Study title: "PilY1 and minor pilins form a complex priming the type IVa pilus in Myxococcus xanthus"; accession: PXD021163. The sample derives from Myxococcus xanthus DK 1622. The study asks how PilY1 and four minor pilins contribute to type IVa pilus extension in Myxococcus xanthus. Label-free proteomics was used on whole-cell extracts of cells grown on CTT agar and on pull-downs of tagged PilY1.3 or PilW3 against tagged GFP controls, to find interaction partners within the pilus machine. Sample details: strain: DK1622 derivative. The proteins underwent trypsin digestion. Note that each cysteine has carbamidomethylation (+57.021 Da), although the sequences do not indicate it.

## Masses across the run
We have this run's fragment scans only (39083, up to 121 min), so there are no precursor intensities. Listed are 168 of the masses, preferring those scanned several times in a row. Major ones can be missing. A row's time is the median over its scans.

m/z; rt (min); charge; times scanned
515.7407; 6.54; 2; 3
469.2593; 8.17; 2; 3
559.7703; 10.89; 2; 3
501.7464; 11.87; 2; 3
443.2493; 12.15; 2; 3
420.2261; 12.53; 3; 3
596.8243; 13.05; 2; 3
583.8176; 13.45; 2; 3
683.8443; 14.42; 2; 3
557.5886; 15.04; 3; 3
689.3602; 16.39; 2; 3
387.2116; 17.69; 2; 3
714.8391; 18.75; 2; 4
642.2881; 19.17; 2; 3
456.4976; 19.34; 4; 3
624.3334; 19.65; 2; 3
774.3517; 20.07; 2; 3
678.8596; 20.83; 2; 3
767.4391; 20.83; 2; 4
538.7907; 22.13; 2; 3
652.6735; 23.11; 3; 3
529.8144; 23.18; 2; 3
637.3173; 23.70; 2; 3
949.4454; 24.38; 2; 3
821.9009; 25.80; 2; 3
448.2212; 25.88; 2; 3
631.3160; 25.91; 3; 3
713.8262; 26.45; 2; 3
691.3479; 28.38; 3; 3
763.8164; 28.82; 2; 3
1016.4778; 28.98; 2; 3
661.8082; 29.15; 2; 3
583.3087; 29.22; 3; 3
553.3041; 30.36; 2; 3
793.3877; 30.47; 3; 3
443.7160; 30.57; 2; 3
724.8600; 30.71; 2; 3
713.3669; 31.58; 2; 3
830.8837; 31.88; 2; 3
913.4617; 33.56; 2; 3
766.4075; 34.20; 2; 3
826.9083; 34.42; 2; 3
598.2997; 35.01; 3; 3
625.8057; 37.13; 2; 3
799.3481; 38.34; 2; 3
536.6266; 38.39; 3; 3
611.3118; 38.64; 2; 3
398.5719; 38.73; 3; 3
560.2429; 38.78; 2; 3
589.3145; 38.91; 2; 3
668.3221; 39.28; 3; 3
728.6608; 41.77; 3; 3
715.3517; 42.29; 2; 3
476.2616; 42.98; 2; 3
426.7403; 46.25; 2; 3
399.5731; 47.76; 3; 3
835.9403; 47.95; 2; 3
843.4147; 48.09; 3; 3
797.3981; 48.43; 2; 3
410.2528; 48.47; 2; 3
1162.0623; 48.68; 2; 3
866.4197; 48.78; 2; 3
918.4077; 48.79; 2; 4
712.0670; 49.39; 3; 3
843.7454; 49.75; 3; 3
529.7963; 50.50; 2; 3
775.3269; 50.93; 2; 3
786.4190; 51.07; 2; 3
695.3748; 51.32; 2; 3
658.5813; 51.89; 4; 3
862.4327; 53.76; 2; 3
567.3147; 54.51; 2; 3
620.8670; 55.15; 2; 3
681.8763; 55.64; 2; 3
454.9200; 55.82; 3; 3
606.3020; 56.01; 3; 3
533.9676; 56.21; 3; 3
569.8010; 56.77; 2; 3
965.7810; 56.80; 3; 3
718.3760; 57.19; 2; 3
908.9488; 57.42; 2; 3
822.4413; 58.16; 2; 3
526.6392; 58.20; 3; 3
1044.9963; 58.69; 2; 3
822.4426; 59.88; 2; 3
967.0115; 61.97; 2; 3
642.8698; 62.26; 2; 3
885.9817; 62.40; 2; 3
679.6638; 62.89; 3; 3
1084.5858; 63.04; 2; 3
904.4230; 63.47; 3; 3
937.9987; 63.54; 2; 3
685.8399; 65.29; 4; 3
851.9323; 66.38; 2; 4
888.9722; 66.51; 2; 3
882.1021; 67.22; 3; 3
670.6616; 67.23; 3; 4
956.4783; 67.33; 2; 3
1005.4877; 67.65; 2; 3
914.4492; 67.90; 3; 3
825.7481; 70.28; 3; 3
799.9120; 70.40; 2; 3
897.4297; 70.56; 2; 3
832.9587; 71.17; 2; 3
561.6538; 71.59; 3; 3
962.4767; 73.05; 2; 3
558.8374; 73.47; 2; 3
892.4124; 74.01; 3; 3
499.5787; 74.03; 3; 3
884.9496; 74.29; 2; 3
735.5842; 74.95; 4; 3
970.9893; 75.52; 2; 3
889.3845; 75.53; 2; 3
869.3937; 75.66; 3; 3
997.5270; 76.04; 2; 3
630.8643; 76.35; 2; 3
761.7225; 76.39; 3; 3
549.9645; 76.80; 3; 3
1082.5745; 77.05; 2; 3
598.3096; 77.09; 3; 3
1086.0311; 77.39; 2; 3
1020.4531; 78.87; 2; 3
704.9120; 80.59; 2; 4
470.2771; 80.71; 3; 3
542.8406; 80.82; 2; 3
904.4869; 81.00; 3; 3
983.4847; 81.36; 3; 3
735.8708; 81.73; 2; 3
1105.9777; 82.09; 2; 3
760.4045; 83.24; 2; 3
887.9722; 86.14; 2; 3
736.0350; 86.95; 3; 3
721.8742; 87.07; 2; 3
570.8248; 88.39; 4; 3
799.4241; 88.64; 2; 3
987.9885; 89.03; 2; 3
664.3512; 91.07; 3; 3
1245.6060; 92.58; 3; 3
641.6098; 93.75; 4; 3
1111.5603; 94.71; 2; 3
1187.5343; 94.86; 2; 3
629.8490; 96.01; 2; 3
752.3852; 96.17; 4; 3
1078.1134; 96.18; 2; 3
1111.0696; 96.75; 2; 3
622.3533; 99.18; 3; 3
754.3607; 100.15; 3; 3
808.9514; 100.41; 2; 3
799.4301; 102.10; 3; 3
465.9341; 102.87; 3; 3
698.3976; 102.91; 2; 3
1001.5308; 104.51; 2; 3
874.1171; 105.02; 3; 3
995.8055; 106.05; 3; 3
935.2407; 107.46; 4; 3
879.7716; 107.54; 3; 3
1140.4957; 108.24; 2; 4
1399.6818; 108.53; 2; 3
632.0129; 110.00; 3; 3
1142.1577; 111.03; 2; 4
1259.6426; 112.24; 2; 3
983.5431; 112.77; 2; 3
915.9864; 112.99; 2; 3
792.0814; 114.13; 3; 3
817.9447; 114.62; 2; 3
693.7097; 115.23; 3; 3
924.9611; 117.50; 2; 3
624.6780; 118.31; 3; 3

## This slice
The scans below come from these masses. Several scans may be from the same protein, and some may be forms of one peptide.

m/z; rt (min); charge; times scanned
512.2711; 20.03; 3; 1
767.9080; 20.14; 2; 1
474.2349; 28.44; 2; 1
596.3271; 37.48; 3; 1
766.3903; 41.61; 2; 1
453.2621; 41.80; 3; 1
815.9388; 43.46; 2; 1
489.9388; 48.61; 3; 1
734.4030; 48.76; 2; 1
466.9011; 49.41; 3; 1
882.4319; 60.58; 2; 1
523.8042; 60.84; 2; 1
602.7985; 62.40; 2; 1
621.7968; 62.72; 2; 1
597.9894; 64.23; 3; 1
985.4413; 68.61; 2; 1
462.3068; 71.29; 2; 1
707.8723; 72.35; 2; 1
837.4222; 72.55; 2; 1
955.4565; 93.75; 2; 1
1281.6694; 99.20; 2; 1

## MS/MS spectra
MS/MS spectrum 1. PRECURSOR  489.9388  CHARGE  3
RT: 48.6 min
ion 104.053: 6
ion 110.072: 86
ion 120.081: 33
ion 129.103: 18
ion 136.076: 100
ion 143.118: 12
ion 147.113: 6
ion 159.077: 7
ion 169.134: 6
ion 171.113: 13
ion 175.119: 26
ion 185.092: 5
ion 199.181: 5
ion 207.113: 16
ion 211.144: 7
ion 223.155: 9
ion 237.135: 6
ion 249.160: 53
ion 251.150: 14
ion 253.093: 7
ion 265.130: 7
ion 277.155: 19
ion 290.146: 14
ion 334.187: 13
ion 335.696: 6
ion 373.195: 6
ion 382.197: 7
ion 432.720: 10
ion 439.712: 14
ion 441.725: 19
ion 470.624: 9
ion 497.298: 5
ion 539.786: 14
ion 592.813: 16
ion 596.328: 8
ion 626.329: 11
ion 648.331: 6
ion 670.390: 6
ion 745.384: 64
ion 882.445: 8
First choice: YLLPVHPSTEGVR
P(correct): 99%
Next best: none in contention
Protein: Maltokinase (MXAN_3683, Q1D653)
Peak annotations: 175.12: y1 | 648.33: y6 | 745.38: y7 | 373.20: y7^2 | 882.45: y8 | 441.73: y8^2 | 539.79: y10^2 | 596.33: y11^2 | 277.16: b2 | 432.72: y8-H2O^2 | 249.16: a2 | 185.09: internal PS | 211.14: internal LP | 237.14: internal VH | 334.19: internal PVH | 110.07: immonium H | 136.08: immonium Y

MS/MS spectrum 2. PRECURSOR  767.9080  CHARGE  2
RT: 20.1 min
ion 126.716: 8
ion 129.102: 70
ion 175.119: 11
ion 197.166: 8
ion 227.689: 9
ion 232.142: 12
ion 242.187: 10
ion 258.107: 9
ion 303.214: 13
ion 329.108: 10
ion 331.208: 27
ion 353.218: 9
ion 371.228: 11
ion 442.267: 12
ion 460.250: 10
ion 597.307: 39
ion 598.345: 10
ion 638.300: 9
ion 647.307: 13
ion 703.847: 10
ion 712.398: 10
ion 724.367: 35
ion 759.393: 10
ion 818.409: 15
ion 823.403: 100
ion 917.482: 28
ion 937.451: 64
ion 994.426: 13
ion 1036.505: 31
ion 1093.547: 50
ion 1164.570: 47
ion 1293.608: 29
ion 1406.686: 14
First choice: KLEAGVNPEHEVGR
P(correct): 90%
Next best: none in contention
Protein: Maltokinase (MXAN_3683, Q1D653)
Peak annotations: 175.12: y1 | 232.14: y2 | 331.21: y3 | 460.25: y4 | 597.31: y5 | 823.40: y7 | 937.45: y8 | 1036.51: y9 | 1093.55: y10 | 1164.57: y11 | 1293.61: y12 | 647.31: y12^2 | 1406.69: y13 | 703.85: y13^2 | 242.19: b2 | 371.23: b3 | 442.27: b4 | 598.35: b6 | 712.40: b7 | 638.30: y12-H2O^2 | 353.22: b3-H2O | 759.39: precursor-NH3^2 | 258.11: internal EAG

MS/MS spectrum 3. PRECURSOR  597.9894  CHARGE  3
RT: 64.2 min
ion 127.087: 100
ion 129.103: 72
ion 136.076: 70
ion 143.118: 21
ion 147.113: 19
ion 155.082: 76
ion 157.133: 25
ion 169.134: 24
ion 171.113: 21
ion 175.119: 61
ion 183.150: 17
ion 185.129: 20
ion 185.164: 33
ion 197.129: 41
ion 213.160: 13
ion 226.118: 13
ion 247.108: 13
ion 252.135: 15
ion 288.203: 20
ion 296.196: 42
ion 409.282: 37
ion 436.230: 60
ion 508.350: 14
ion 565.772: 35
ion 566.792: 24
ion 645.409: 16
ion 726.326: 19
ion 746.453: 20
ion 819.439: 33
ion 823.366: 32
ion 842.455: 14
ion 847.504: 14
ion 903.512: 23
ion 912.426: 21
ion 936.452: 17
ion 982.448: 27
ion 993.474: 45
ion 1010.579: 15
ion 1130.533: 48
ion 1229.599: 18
First choice: no confident match

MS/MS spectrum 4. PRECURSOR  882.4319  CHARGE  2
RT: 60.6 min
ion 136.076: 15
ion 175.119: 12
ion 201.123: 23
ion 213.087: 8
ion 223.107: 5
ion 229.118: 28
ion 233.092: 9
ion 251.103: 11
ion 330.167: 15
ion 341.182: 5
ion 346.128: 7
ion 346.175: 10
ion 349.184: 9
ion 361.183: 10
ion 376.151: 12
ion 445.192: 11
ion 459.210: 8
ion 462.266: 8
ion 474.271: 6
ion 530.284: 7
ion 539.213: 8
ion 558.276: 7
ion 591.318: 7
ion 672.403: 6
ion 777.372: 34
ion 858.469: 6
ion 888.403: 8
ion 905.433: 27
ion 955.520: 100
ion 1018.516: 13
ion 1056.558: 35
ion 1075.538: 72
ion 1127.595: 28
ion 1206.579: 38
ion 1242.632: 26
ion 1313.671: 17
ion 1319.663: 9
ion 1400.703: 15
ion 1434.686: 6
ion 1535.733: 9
First choice: VETDLMGLQGEELSSR
P(correct): 99%
Next best: none in contention
Protein: Cyclic nucleotide-binding domain protein (MXAN_2521, Q1D9D3)
Peak annotations: 175.12: y1 | 349.18: y3 | 462.27: y4 | 777.37: y7 | 905.43: y8 | 1018.52: y9 | 1075.54: y10 | 1206.58: y11 | 1319.66: y12 | 1434.69: y13 | 1535.73: y14 | 229.12: b2 | 330.17: b3 | 445.19: b4 | 558.28: b5 | 888.40: y8-NH3 | 201.12: a2 | 530.28: a5 | 459.21: internal ETDL
Likely co-fragmented peptide: YSLSADATPGEVVIGER (2+, m/z 882.45): 251.10: b2 | 361.18: y3 | 672.40: y6 | 858.47: y8 | 955.52: y9 | 1242.63: y12 | 1313.67: y13 | 1400.70: y14

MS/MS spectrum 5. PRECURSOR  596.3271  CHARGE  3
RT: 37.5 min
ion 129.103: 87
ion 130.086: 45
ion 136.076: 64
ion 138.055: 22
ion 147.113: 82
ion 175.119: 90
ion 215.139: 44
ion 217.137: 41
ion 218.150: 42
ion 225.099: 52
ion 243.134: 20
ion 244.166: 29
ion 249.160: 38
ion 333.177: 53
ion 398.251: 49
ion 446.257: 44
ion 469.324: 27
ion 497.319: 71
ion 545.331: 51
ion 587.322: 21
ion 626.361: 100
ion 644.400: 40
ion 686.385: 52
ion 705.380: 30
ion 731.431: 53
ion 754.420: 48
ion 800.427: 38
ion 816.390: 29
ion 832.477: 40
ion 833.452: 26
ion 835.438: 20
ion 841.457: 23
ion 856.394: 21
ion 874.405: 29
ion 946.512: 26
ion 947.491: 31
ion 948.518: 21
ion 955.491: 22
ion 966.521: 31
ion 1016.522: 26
First choice: RLQVEQSNTSVVLGEK
P(correct): 99%
Next best: none in contention
Protein: Maltokinase (MXAN_3683, Q1D653)
Peak annotations: 147.11: y1 | 333.18: y3 | 446.26: y4 | 545.33: y5 | 644.40: y6 | 731.43: y7 | 832.48: y8 | 946.51: y9 | 398.25: b3 | 497.32: b4 | 249.16: b4^2 | 626.36: b5 | 754.42: b6 | 841.46: b7 | 955.49: b8 | 129.10: y1-H2O | 130.09: y1-NH3 | 1016.52: y10-NH3 | 469.32: a4

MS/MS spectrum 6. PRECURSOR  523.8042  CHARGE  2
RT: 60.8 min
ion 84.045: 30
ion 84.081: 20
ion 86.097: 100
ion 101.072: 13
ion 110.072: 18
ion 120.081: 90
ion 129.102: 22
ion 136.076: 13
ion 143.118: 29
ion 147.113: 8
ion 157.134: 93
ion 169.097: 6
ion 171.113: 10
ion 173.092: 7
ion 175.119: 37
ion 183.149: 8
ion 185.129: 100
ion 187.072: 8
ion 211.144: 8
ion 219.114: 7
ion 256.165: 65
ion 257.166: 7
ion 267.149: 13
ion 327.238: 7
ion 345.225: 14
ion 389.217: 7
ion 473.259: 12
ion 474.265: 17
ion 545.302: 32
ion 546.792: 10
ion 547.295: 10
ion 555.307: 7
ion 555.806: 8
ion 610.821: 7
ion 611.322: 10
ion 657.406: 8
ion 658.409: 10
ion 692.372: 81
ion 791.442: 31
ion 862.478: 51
First choice: ALAVFAEAVR
P(correct): 99%
Next best: none in contention
Protein: Cyclic nucleotide-binding domain protein (MXAN_2521, Q1D9D3)
Peak annotations: 175.12: y1 | 345.23: y3 | 474.27: y4 | 545.30: y5 | 692.37: y6 | 791.44: y7 | 862.48: y8 | 185.13: b2 | 256.17: b3 | 157.13: a2 | 143.12: internal AV-CO | 171.11: internal AV | 219.11: internal FA | 389.22: internal AVFA | 84.05: immonium E-H2O | 86.10: immonium L/I | 120.08: immonium F

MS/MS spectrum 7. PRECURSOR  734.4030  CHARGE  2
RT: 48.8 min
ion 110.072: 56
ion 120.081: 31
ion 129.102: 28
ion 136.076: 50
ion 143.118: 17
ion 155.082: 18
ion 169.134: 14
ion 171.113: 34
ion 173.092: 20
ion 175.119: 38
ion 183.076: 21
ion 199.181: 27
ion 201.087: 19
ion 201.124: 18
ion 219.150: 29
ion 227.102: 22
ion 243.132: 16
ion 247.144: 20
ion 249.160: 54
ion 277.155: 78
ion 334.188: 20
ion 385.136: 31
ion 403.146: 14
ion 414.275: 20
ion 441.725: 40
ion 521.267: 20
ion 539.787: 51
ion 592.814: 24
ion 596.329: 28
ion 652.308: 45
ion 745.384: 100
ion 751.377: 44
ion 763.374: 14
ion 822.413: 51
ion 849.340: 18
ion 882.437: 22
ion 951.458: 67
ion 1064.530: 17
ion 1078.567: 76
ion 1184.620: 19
Same neutral mass as scan 1, at another charge and at about the same time. Shared peaks include that scan's b2, y1, y7, y8, y8^2, y10^2 and y11^2.
First choice: YLLPVHPSTEGVR
P(correct): 90%
Next best: none in contention
Protein: Maltokinase (MXAN_3683, Q1D653)
Peak annotations: 175.12: y1 | 745.38: y7 | 882.44: y8 | 441.73: y8^2 | 1078.57: y10 | 539.79: y10^2 | 596.33: y11^2 | 277.16: b2 | 249.16: a2 | 334.19: internal PVH | 110.07: immonium H | 136.08: immonium Y

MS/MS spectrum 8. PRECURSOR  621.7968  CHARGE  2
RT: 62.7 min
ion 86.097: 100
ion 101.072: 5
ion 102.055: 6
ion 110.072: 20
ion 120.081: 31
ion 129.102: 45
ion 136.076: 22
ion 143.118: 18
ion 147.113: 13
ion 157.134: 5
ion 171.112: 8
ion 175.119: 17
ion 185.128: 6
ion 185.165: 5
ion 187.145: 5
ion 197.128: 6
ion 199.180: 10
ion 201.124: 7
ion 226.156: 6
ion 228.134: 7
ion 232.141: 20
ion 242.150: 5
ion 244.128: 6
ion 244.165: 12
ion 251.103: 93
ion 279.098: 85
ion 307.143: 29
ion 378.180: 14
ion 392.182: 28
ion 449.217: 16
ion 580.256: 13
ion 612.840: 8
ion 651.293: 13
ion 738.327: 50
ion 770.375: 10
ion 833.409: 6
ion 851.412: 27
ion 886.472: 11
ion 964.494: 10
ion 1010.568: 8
First choice: DYLLSAMAACK
P(correct): 99%
Next best: none in contention
Protein: Cyclic nucleotide-binding domain protein (MXAN_2521, Q1D9D3)
Peak annotations: 147.11: y1 | 307.14: y2 | 378.18: y3 | 449.22: y4 | 580.26: y5 | 651.29: y6 | 738.33: y7 | 851.41: y8 | 964.49: y9 | 279.10: b2 | 392.18: b3 | 129.10: y1-H2O | 251.10: a2 | 201.12: internal LS | 86.10: immonium L/I | 136.08: immonium Y

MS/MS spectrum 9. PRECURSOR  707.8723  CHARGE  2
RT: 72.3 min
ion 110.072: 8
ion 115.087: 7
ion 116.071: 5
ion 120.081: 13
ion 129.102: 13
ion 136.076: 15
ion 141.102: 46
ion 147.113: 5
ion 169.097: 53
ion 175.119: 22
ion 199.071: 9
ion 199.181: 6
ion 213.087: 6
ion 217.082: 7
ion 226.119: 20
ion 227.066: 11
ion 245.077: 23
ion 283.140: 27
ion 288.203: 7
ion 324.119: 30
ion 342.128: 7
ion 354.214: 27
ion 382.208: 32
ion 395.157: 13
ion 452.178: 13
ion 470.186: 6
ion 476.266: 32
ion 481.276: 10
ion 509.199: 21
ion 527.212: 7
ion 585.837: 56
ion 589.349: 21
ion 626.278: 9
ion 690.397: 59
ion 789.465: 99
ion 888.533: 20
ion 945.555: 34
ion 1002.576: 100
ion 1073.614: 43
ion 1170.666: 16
First choice: EDPAGGVVTLGMLR
P(correct): 99%
Next best: none in contention
Protein: Cyclic nucleotide-binding domain protein (MXAN_2521, Q1D9D3)
Peak annotations: 175.12: y1 | 288.20: y2 | 476.27: y4 | 589.35: y5 | 690.40: y6 | 789.47: y7 | 888.53: y8 | 945.56: y9 | 1002.58: y10 | 1073.61: y11 | 1170.67: y12 | 585.84: y12^2 | 245.08: b2 | 342.13: b3 | 470.19: b5 | 527.21: b6 | 626.28: b7 | 227.07: b2-H2O | 324.12: b3-H2O | 395.16: b4-H2O | 452.18: b5-H2O | 509.20: b6-H2O | 217.08: a2 | 141.10: internal PA-CO | 169.10: internal PA | 213.09: internal DP | 226.12: internal PAG | 283.14: internal PAGG | 382.21: internal PAGGV | 481.28: internal PAGGVV

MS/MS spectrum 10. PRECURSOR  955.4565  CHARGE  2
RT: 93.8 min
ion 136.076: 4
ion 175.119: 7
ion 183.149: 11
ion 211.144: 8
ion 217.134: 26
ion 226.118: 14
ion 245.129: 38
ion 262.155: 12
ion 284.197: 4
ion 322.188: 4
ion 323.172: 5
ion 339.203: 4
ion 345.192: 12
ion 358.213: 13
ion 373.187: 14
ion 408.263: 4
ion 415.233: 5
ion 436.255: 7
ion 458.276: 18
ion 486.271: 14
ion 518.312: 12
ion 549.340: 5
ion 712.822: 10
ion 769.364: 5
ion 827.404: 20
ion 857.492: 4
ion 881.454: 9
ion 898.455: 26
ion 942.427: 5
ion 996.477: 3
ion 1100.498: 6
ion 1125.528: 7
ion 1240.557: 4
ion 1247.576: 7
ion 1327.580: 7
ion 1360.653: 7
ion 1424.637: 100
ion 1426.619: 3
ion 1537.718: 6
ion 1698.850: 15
First choice: GAPFLPSDEDTFDVMLR
P(correct): 99%
Next best: none in contention
Protein: Maltokinase (MXAN_3683, Q1D653)
Peak annotations: 175.12: y1 | 518.31: y4 | 881.45: y7 | 996.48: y8 | 1125.53: y9 | 1240.56: y10 | 1327.58: y11 | 1424.64: y12 | 712.82: y12^2 | 1537.72: y13 | 769.36: y13^2 | 226.12: b3 | 373.19: b4 | 486.27: b5 | 345.19: a4 | 458.28: a5 | 217.13: internal PF-CO | 245.13: internal PF | 358.21: internal PFL
Likely co-fragmented peptide: IPPGAILFSADGVGYEFR (2+, m/z 955.00): 211.14: b2 | 322.19: y2 | 436.26: b5 | 549.34: b6 | 827.40: y7 | 942.43: y8 | 1100.50: y10 | 1247.58: y11 | 1360.65: y12 | 1698.85: y16

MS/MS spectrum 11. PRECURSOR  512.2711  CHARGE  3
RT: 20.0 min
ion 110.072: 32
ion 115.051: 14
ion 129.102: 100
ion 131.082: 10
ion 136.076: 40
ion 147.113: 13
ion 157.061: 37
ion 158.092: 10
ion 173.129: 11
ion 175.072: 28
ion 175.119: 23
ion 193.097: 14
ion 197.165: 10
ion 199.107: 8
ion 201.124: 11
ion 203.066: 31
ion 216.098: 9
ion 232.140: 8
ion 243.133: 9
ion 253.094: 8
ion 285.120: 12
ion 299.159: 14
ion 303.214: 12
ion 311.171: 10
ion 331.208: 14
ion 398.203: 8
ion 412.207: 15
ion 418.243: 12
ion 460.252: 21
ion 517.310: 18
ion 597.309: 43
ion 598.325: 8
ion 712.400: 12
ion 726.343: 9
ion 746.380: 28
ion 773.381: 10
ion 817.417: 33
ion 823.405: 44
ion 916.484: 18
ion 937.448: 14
The same neutral mass as scan 2, in a different charge state and at about the same time. Recurring here: scan 2's b7, y1, y2, y3, y4, y5, y7 and y8.
First choice: KLEAGVNPEHEVGR
P(correct): 99%
Next best: none in contention
Protein: Maltokinase (MXAN_3683, Q1D653)
Peak annotations: 175.12: y1 | 232.14: y2 | 331.21: y3 | 460.25: y4 | 597.31: y5 | 299.16: y5^2 | 823.41: y7 | 412.21: y7^2 | 937.45: y8 | 712.40: b7 | 158.09: y1-NH3 | 311.17: internal VNP | 110.07: immonium H
Likely co-fragmented peptide: SDSGASIVAGGDVDRK (3+, m/z 511.92): 147.11: y1 | 203.07: b2 | 303.21: y2 | 418.24: y3 | 517.31: y4 | 746.38: y7 | 817.42: y8 | 916.48: y9

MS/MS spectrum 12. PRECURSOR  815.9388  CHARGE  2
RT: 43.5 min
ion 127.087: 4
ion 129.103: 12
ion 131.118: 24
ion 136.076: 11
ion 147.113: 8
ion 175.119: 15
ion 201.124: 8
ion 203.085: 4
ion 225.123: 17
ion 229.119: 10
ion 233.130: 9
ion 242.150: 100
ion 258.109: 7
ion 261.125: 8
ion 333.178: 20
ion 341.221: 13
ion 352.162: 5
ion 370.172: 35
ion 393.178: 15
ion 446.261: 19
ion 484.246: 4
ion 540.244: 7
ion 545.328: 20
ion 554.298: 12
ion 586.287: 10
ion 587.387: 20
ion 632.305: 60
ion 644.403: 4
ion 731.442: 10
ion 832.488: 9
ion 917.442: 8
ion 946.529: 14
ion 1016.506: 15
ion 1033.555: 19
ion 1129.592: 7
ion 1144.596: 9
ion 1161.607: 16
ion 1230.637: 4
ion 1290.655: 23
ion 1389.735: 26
Against scan 5, this peptide measures about 156.10 Da lighter. Recurring here: that scan's y1, y3, y4, y5, y6, y7, y8 and y9. Moved by the same mass: that scan's b3 to 242.15 (b2 here), b4 to 341.22 (b3 here).
First choice: LQVEQSNTSVVLGEK
P(correct): 99%
Next best: none in contention
Protein: Maltokinase (MXAN_3683, Q1D653)
Peak annotations: 147.11: y1 | 333.18: y3 | 446.26: y4 | 545.33: y5 | 644.40: y6 | 731.44: y7 | 832.49: y8 | 946.53: y9 | 1033.56: y10 | 1161.61: y11 | 1290.66: y12 | 1389.74: y13 | 242.15: b2 | 341.22: b3 | 129.10: y1-H2O | 1016.51: y10-NH3 | 1144.60: y11-NH3 | 225.12: b2-NH3 | 201.12: internal VE-CO | 229.12: internal VE | 258.11: internal EQ

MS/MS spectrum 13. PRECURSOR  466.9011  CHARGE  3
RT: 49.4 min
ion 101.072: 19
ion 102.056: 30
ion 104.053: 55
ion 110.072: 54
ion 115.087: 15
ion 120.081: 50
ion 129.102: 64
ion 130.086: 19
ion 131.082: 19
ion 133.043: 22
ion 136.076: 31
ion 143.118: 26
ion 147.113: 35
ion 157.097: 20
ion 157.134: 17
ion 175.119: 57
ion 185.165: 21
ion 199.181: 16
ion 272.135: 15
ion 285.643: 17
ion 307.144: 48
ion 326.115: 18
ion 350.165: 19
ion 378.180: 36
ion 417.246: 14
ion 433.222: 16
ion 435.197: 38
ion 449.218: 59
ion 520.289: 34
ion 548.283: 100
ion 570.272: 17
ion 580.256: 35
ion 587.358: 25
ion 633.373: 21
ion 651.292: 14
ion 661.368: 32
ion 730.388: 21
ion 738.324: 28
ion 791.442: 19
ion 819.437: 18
Relative to scan 8, the neutral mass is about 156.10 Da heavier. The peaks in common include that scan's y1, y2, y3, y4, y5, y6 and y7. Shifted by that mass: that scan's b2 to 435.20 (b3 here), b3 to 548.28 (b4 here).
First choice: RDYLLSAMAACK
P(correct): 99%
Next best: none in contention
Protein: Cyclic nucleotide-binding domain protein (MXAN_2521, Q1D9D3)
Peak annotations: 147.11: y1 | 307.14: y2 | 378.18: y3 | 449.22: y4 | 580.26: y5 | 651.29: y6 | 738.32: y7 | 272.14: b2 | 435.20: b3 | 548.28: b4 | 661.37: b5 | 819.44: b7 | 129.10: y1-H2O | 130.09: y1-NH3 | 730.39: b6-H2O | 520.29: a4 | 633.37: a5 | 791.44: a7 | 104.05: immonium M | 133.04: immonium C(cam) | 136.08: immonium Y

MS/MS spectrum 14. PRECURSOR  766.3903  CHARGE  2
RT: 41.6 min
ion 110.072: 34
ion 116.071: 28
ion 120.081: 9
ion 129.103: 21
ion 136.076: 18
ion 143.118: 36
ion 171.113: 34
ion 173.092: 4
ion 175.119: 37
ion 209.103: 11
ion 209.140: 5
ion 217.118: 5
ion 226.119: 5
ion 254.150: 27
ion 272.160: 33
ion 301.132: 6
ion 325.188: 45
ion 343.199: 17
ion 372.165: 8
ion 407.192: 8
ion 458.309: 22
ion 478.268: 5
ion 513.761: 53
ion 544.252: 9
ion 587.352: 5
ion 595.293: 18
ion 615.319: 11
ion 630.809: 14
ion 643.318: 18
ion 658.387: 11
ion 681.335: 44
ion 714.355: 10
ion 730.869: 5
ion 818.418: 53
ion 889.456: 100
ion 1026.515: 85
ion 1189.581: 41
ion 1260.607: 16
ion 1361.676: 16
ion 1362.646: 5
First choice: AVTAYHACAEGLLR
P(correct): 99%
Next best: none in contention
Protein: Cyclic nucleotide-binding domain protein (MXAN_2521, Q1D9D3)
Peak annotations: 175.12: y1 | 458.31: y4 | 587.35: y5 | 658.39: y6 | 818.42: y7 | 889.46: y8 | 1026.52: y9 | 513.76: y9^2 | 1189.58: y10 | 595.29: y10^2 | 1260.61: y11 | 630.81: y11^2 | 1361.68: y12 | 681.34: y12^2 | 730.87: y13^2 | 171.11: b2 | 272.16: b3 | 343.20: b4 | 643.32: b6 | 714.36: b7 | 254.15: b3-H2O | 325.19: b4-H2O | 143.12: a2 | 173.09: internal TA | 209.10: internal HA | 301.13: internal YH | 372.17: internal AYH | 110.07: immonium H | 136.08: immonium Y

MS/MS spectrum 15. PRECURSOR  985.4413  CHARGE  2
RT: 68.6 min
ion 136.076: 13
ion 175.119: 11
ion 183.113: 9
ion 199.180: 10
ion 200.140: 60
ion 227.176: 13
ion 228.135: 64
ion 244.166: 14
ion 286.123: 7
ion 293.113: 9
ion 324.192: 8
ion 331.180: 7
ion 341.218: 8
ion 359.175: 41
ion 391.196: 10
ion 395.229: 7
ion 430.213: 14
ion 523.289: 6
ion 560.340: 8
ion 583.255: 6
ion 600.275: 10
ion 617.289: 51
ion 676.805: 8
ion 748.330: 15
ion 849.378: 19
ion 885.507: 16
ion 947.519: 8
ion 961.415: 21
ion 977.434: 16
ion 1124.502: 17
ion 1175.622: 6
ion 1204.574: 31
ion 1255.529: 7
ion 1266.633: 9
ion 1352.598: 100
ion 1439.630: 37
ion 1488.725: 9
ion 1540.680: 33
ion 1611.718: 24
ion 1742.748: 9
First choice: NLMATSPMFQTMPESER
P(correct): 99%
Next best: none in contention
Protein: Cyclic nucleotide-binding domain protein (MXAN_2521, Q1D9D3)
Peak annotations: 175.12: y1 | 391.20: y3 | 617.29: y5 | 748.33: y6 | 849.38: y7 | 977.43: y8 | 1124.50: y9 | 1352.60: y11 | 676.81: y11^2 | 1439.63: y12 | 1540.68: y13 | 1611.72: y14 | 1742.75: y15 | 228.14: b2 | 359.18: b3 | 430.21: b4 | 200.14: a2 | 331.18: a3

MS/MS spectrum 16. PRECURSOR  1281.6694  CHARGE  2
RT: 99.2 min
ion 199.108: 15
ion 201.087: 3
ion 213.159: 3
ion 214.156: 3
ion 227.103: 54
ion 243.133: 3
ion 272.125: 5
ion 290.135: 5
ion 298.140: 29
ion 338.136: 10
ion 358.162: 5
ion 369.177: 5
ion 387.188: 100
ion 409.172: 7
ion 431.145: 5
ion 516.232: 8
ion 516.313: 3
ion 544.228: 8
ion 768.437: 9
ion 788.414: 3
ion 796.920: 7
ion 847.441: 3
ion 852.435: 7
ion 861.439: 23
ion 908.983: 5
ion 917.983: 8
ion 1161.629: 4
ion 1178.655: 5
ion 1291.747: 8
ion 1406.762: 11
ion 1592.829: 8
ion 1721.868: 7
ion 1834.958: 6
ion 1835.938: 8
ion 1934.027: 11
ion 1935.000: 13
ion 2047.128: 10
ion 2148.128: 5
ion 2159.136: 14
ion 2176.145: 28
First choice: QIGEALRPAEIIDADELVLEPEAA
P(correct): 90%
Next best: none in contention
Protein: Cyclic nucleotide-binding domain protein (MXAN_2521, Q1D9D3)
Peak annotations: 290.14: y3 | 387.19: y4 | 516.23: y5 | 768.44: b7 | 1178.66: b11 | 1291.75: b12 | 1406.76: b13 | 1592.83: b15 | 796.92: b15^2 | 1721.87: b16 | 861.44: b16^2 | 1834.96: b17 | 917.98: b17^2 | 1934.03: b18 | 2047.13: b19 | 2176.15: b20 | 272.13: y3-H2O | 369.18: y4-H2O | 1161.63: b11-NH3 | 852.44: b16-H2O^2 | 908.98: b17-H2O^2 | 2159.14: b20-NH3 | 214.16: a2 | 199.11: internal EP-CO | 201.09: internal EA | 213.16: internal LV | 227.10: internal EP | 243.13: internal EI | 298.14: internal PAE | 358.16: internal DEL

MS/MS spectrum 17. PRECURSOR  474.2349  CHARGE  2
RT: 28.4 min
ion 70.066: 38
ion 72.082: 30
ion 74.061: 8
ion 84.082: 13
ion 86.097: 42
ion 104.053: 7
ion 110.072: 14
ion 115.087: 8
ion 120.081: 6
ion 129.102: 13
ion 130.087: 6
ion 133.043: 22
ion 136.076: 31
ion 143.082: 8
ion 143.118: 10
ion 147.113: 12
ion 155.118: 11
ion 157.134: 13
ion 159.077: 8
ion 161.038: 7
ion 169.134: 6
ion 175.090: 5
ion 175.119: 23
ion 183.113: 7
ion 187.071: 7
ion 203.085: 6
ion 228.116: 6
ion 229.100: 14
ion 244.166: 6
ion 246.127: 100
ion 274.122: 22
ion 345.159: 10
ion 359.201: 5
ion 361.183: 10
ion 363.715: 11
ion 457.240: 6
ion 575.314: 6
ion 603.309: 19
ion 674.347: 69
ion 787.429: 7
First choice: CLAELGER
P(correct): 99%
Next best: none in contention
Protein: Cyclic nucleotide-binding domain protein (MXAN_2521, Q1D9D3)
Peak annotations: 175.12: y1 | 361.18: y3 | 603.31: y5 | 674.35: y6 | 787.43: y7 | 274.12: b2 | 345.16: b3 | 457.24: y4-NH3 | 133.04: a1 | 246.13: a2 | 159.08: internal GE-CO | 187.07: internal GE | 86.10: immonium L/I

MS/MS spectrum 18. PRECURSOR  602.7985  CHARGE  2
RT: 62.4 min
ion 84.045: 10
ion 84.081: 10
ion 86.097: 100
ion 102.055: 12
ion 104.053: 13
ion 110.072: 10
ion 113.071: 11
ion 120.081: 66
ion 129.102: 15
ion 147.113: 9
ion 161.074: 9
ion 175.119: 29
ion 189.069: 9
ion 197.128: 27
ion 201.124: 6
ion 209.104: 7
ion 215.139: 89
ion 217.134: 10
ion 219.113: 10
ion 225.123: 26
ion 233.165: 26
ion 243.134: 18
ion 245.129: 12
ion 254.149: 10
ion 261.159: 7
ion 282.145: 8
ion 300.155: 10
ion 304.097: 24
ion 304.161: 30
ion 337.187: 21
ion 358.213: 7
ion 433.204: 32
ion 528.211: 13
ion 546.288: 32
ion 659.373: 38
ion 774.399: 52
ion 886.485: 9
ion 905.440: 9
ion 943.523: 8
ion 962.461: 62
First choice: ELGMDLIEER
P(correct): 99%
Next best: none in contention
Protein: Cyclic nucleotide-binding domain protein (MXAN_2521, Q1D9D3)
Peak annotations: 175.12: y1 | 304.16: y2 | 433.20: y3 | 546.29: y4 | 659.37: y5 | 774.40: y6 | 905.44: y7 | 962.46: y8 | 243.13: b2 | 300.16: b3 | 225.12: b2-H2O | 282.15: b3-H2O | 528.21: b5-H2O | 102.06: a1 | 215.14: a2 | 161.07: internal GM-CO | 189.07: internal GM | 304.10: internal GMD | 84.05: immonium E-H2O | 86.10: immonium L/I | 104.05: immonium M

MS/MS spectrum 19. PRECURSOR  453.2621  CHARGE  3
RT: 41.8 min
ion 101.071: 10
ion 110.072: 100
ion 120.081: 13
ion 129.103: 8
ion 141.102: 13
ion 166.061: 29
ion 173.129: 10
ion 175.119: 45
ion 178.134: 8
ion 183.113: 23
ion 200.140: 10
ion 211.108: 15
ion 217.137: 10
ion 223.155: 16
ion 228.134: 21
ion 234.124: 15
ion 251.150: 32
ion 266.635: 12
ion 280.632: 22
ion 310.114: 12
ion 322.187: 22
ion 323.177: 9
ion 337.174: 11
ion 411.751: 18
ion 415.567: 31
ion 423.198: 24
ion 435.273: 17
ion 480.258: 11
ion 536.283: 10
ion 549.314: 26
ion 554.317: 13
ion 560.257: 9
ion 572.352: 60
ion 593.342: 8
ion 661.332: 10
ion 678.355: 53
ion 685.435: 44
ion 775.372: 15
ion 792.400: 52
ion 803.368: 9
First choice: IHGDLHLGQVLR
P(correct): 99%
Next best: none in contention
Protein: Maltokinase (MXAN_3683, Q1D653)
Peak annotations: 175.12: y1 | 572.35: y5 | 685.44: y6 | 411.75: y7^2 | 554.32: y10^2 | 415.57: y11^3 | 251.15: b2 | 423.20: b4 | 536.28: b5 | 337.17: b6^2 | 223.16: a2 | 310.11: internal HGD | 101.07: immonium Q | 110.07: immonium H
Likely co-fragmented peptide: LNENLFR (2+, m/z 453.25): 228.13: b2 | 322.19: y2 | 435.27: y3 | 549.31: y4 | 678.36: y5 | 792.40: y6

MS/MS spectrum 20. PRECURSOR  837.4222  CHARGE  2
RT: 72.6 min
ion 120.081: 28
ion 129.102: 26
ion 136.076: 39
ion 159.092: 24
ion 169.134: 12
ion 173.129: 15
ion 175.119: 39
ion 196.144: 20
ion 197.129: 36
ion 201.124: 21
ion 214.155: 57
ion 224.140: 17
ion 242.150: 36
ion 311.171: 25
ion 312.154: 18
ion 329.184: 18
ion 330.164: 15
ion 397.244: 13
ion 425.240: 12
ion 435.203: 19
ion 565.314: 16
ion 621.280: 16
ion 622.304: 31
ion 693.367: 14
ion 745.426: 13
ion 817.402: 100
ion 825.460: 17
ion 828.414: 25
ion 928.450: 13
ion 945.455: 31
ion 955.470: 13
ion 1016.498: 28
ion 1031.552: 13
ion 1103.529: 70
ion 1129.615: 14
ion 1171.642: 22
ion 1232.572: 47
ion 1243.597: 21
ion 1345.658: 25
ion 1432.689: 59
First choice: QLSLESAQPVWMER
P(correct): 99%
Next best: none in contention
Protein: Glutaminyl-peptide cyclotransferase family protein (MXAN_0936, Q1DDS6)
Peak annotations: 175.12: y1 | 435.20: y3 | 621.28: y4 | 817.40: y6 | 945.46: y7 | 1016.50: y8 | 1103.53: y9 | 1232.57: y10 | 1345.66: y11 | 1432.69: y12 | 242.15: b2 | 329.18: b3 | 224.14: b2-H2O | 311.17: b3-H2O | 312.15: b3-NH3 | 425.24: b4-NH3 | 214.16: a2 | 828.41: precursor-H2O^2 | 169.13: internal PV-CO | 173.13: internal LS-CO | 197.13: internal PV | 201.12: internal LS | 330.16: internal SLE | 159.09: immonium W

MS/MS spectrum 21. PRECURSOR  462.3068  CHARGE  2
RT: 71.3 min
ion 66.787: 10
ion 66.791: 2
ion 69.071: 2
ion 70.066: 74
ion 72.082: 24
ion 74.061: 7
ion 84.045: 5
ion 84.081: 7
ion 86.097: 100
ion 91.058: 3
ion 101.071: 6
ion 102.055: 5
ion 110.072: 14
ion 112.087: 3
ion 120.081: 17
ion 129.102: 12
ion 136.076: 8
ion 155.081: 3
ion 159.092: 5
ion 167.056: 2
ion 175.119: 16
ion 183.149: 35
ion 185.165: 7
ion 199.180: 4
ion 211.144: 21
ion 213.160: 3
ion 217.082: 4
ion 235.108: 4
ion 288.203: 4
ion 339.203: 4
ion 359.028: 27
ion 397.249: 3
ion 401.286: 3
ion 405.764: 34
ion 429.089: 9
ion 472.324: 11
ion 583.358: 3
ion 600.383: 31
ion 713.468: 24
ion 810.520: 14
First choice: IPLQALLR
P(correct): 99%
Next best: none in contention
Protein: Maltokinase (MXAN_3683, Q1D653)
Peak annotations: 175.12: y1 | 288.20: y2 | 401.29: y3 | 472.32: y4 | 600.38: y5 | 713.47: y6 | 810.52: y7 | 405.76: y7^2 | 211.14: b2 | 583.36: y5-NH3 | 397.25: y7-NH3^2 | 183.15: a2 | 339.20: internal PLQ | 70.07: immonium P | 84.05: immonium Q-NH3 | 86.10: immonium L/I | 101.07: immonium Q | 112.09: immonium R-NH3

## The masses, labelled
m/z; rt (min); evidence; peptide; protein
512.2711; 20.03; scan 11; KLEAGVNPEHEVGR; Maltokinase (Q1D653)
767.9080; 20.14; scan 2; KLEAGVNPEHEVGR; Maltokinase (Q1D653)
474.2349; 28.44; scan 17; CLAELGER; Cyclic nucleotide-binding domain protein (Q1D9D3)
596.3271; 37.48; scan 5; RLQVEQSNTSVVLGEK; Maltokinase (Q1D653)
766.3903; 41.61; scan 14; AVTAYHACAEGLLR; Cyclic nucleotide-binding domain protein (Q1D9D3)
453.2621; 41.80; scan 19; IHGDLHLGQVLR; Maltokinase (Q1D653)
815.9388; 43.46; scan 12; LQVEQSNTSVVLGEK; Maltokinase (Q1D653)
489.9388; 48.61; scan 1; YLLPVHPSTEGVR; Maltokinase (Q1D653)
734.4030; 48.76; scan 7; YLLPVHPSTEGVR; Maltokinase (Q1D653)
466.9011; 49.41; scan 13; RDYLLSAMAACK; Cyclic nucleotide-binding domain protein (Q1D9D3)
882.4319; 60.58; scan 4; VETDLMGLQGEELSSR; Cyclic nucleotide-binding domain protein (Q1D9D3)
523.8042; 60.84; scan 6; ALAVFAEAVR; Cyclic nucleotide-binding domain protein (Q1D9D3)
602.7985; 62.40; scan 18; ELGMDLIEER; Cyclic nucleotide-binding domain protein (Q1D9D3)
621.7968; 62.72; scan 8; DYLLSAMAACK; Cyclic nucleotide-binding domain protein (Q1D9D3)
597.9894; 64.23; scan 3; unlabelled; -
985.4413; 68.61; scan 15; NLMATSPMFQTMPESER; Cyclic nucleotide-binding domain protein (Q1D9D3)
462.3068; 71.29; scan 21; IPLQALLR; Maltokinase (Q1D653)
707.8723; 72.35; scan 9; EDPAGGVVTLGMLR; Cyclic nucleotide-binding domain protein (Q1D9D3)
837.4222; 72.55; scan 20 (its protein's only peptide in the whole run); QLSLESAQPVWMER; Glutaminyl-peptide cyclotransferase family protein (Q1DDS6) (rests on one peptide)
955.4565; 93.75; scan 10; GAPFLPSDEDTFDVMLR; Maltokinase (Q1D653)
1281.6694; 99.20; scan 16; QIGEALRPAEIIDADELVLEPEAA; Cyclic nucleotide-binding domain protein (Q1D9D3)

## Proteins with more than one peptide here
- Scans 1, 2, 5, 7, 10, 11, 12, 19 and 21: 7 peptides of Maltokinase (MXAN_3683, Q1D653). These scans cover residues 61-73, 124-139, 147-160, 308-319, 392-408 and 432-439 of its 444 residues.
- Scans 4, 6, 8, 9, 13, 14, 15, 16, 17 and 18: 10 peptides of Cyclic nucleotide-binding domain protein (MXAN_2521, Q1D9D3). These scans cover residues 14-23, 28-37, 52-59, 62-87, 134-149, 296-312, 353-366 and 426-449 of its 449 residues.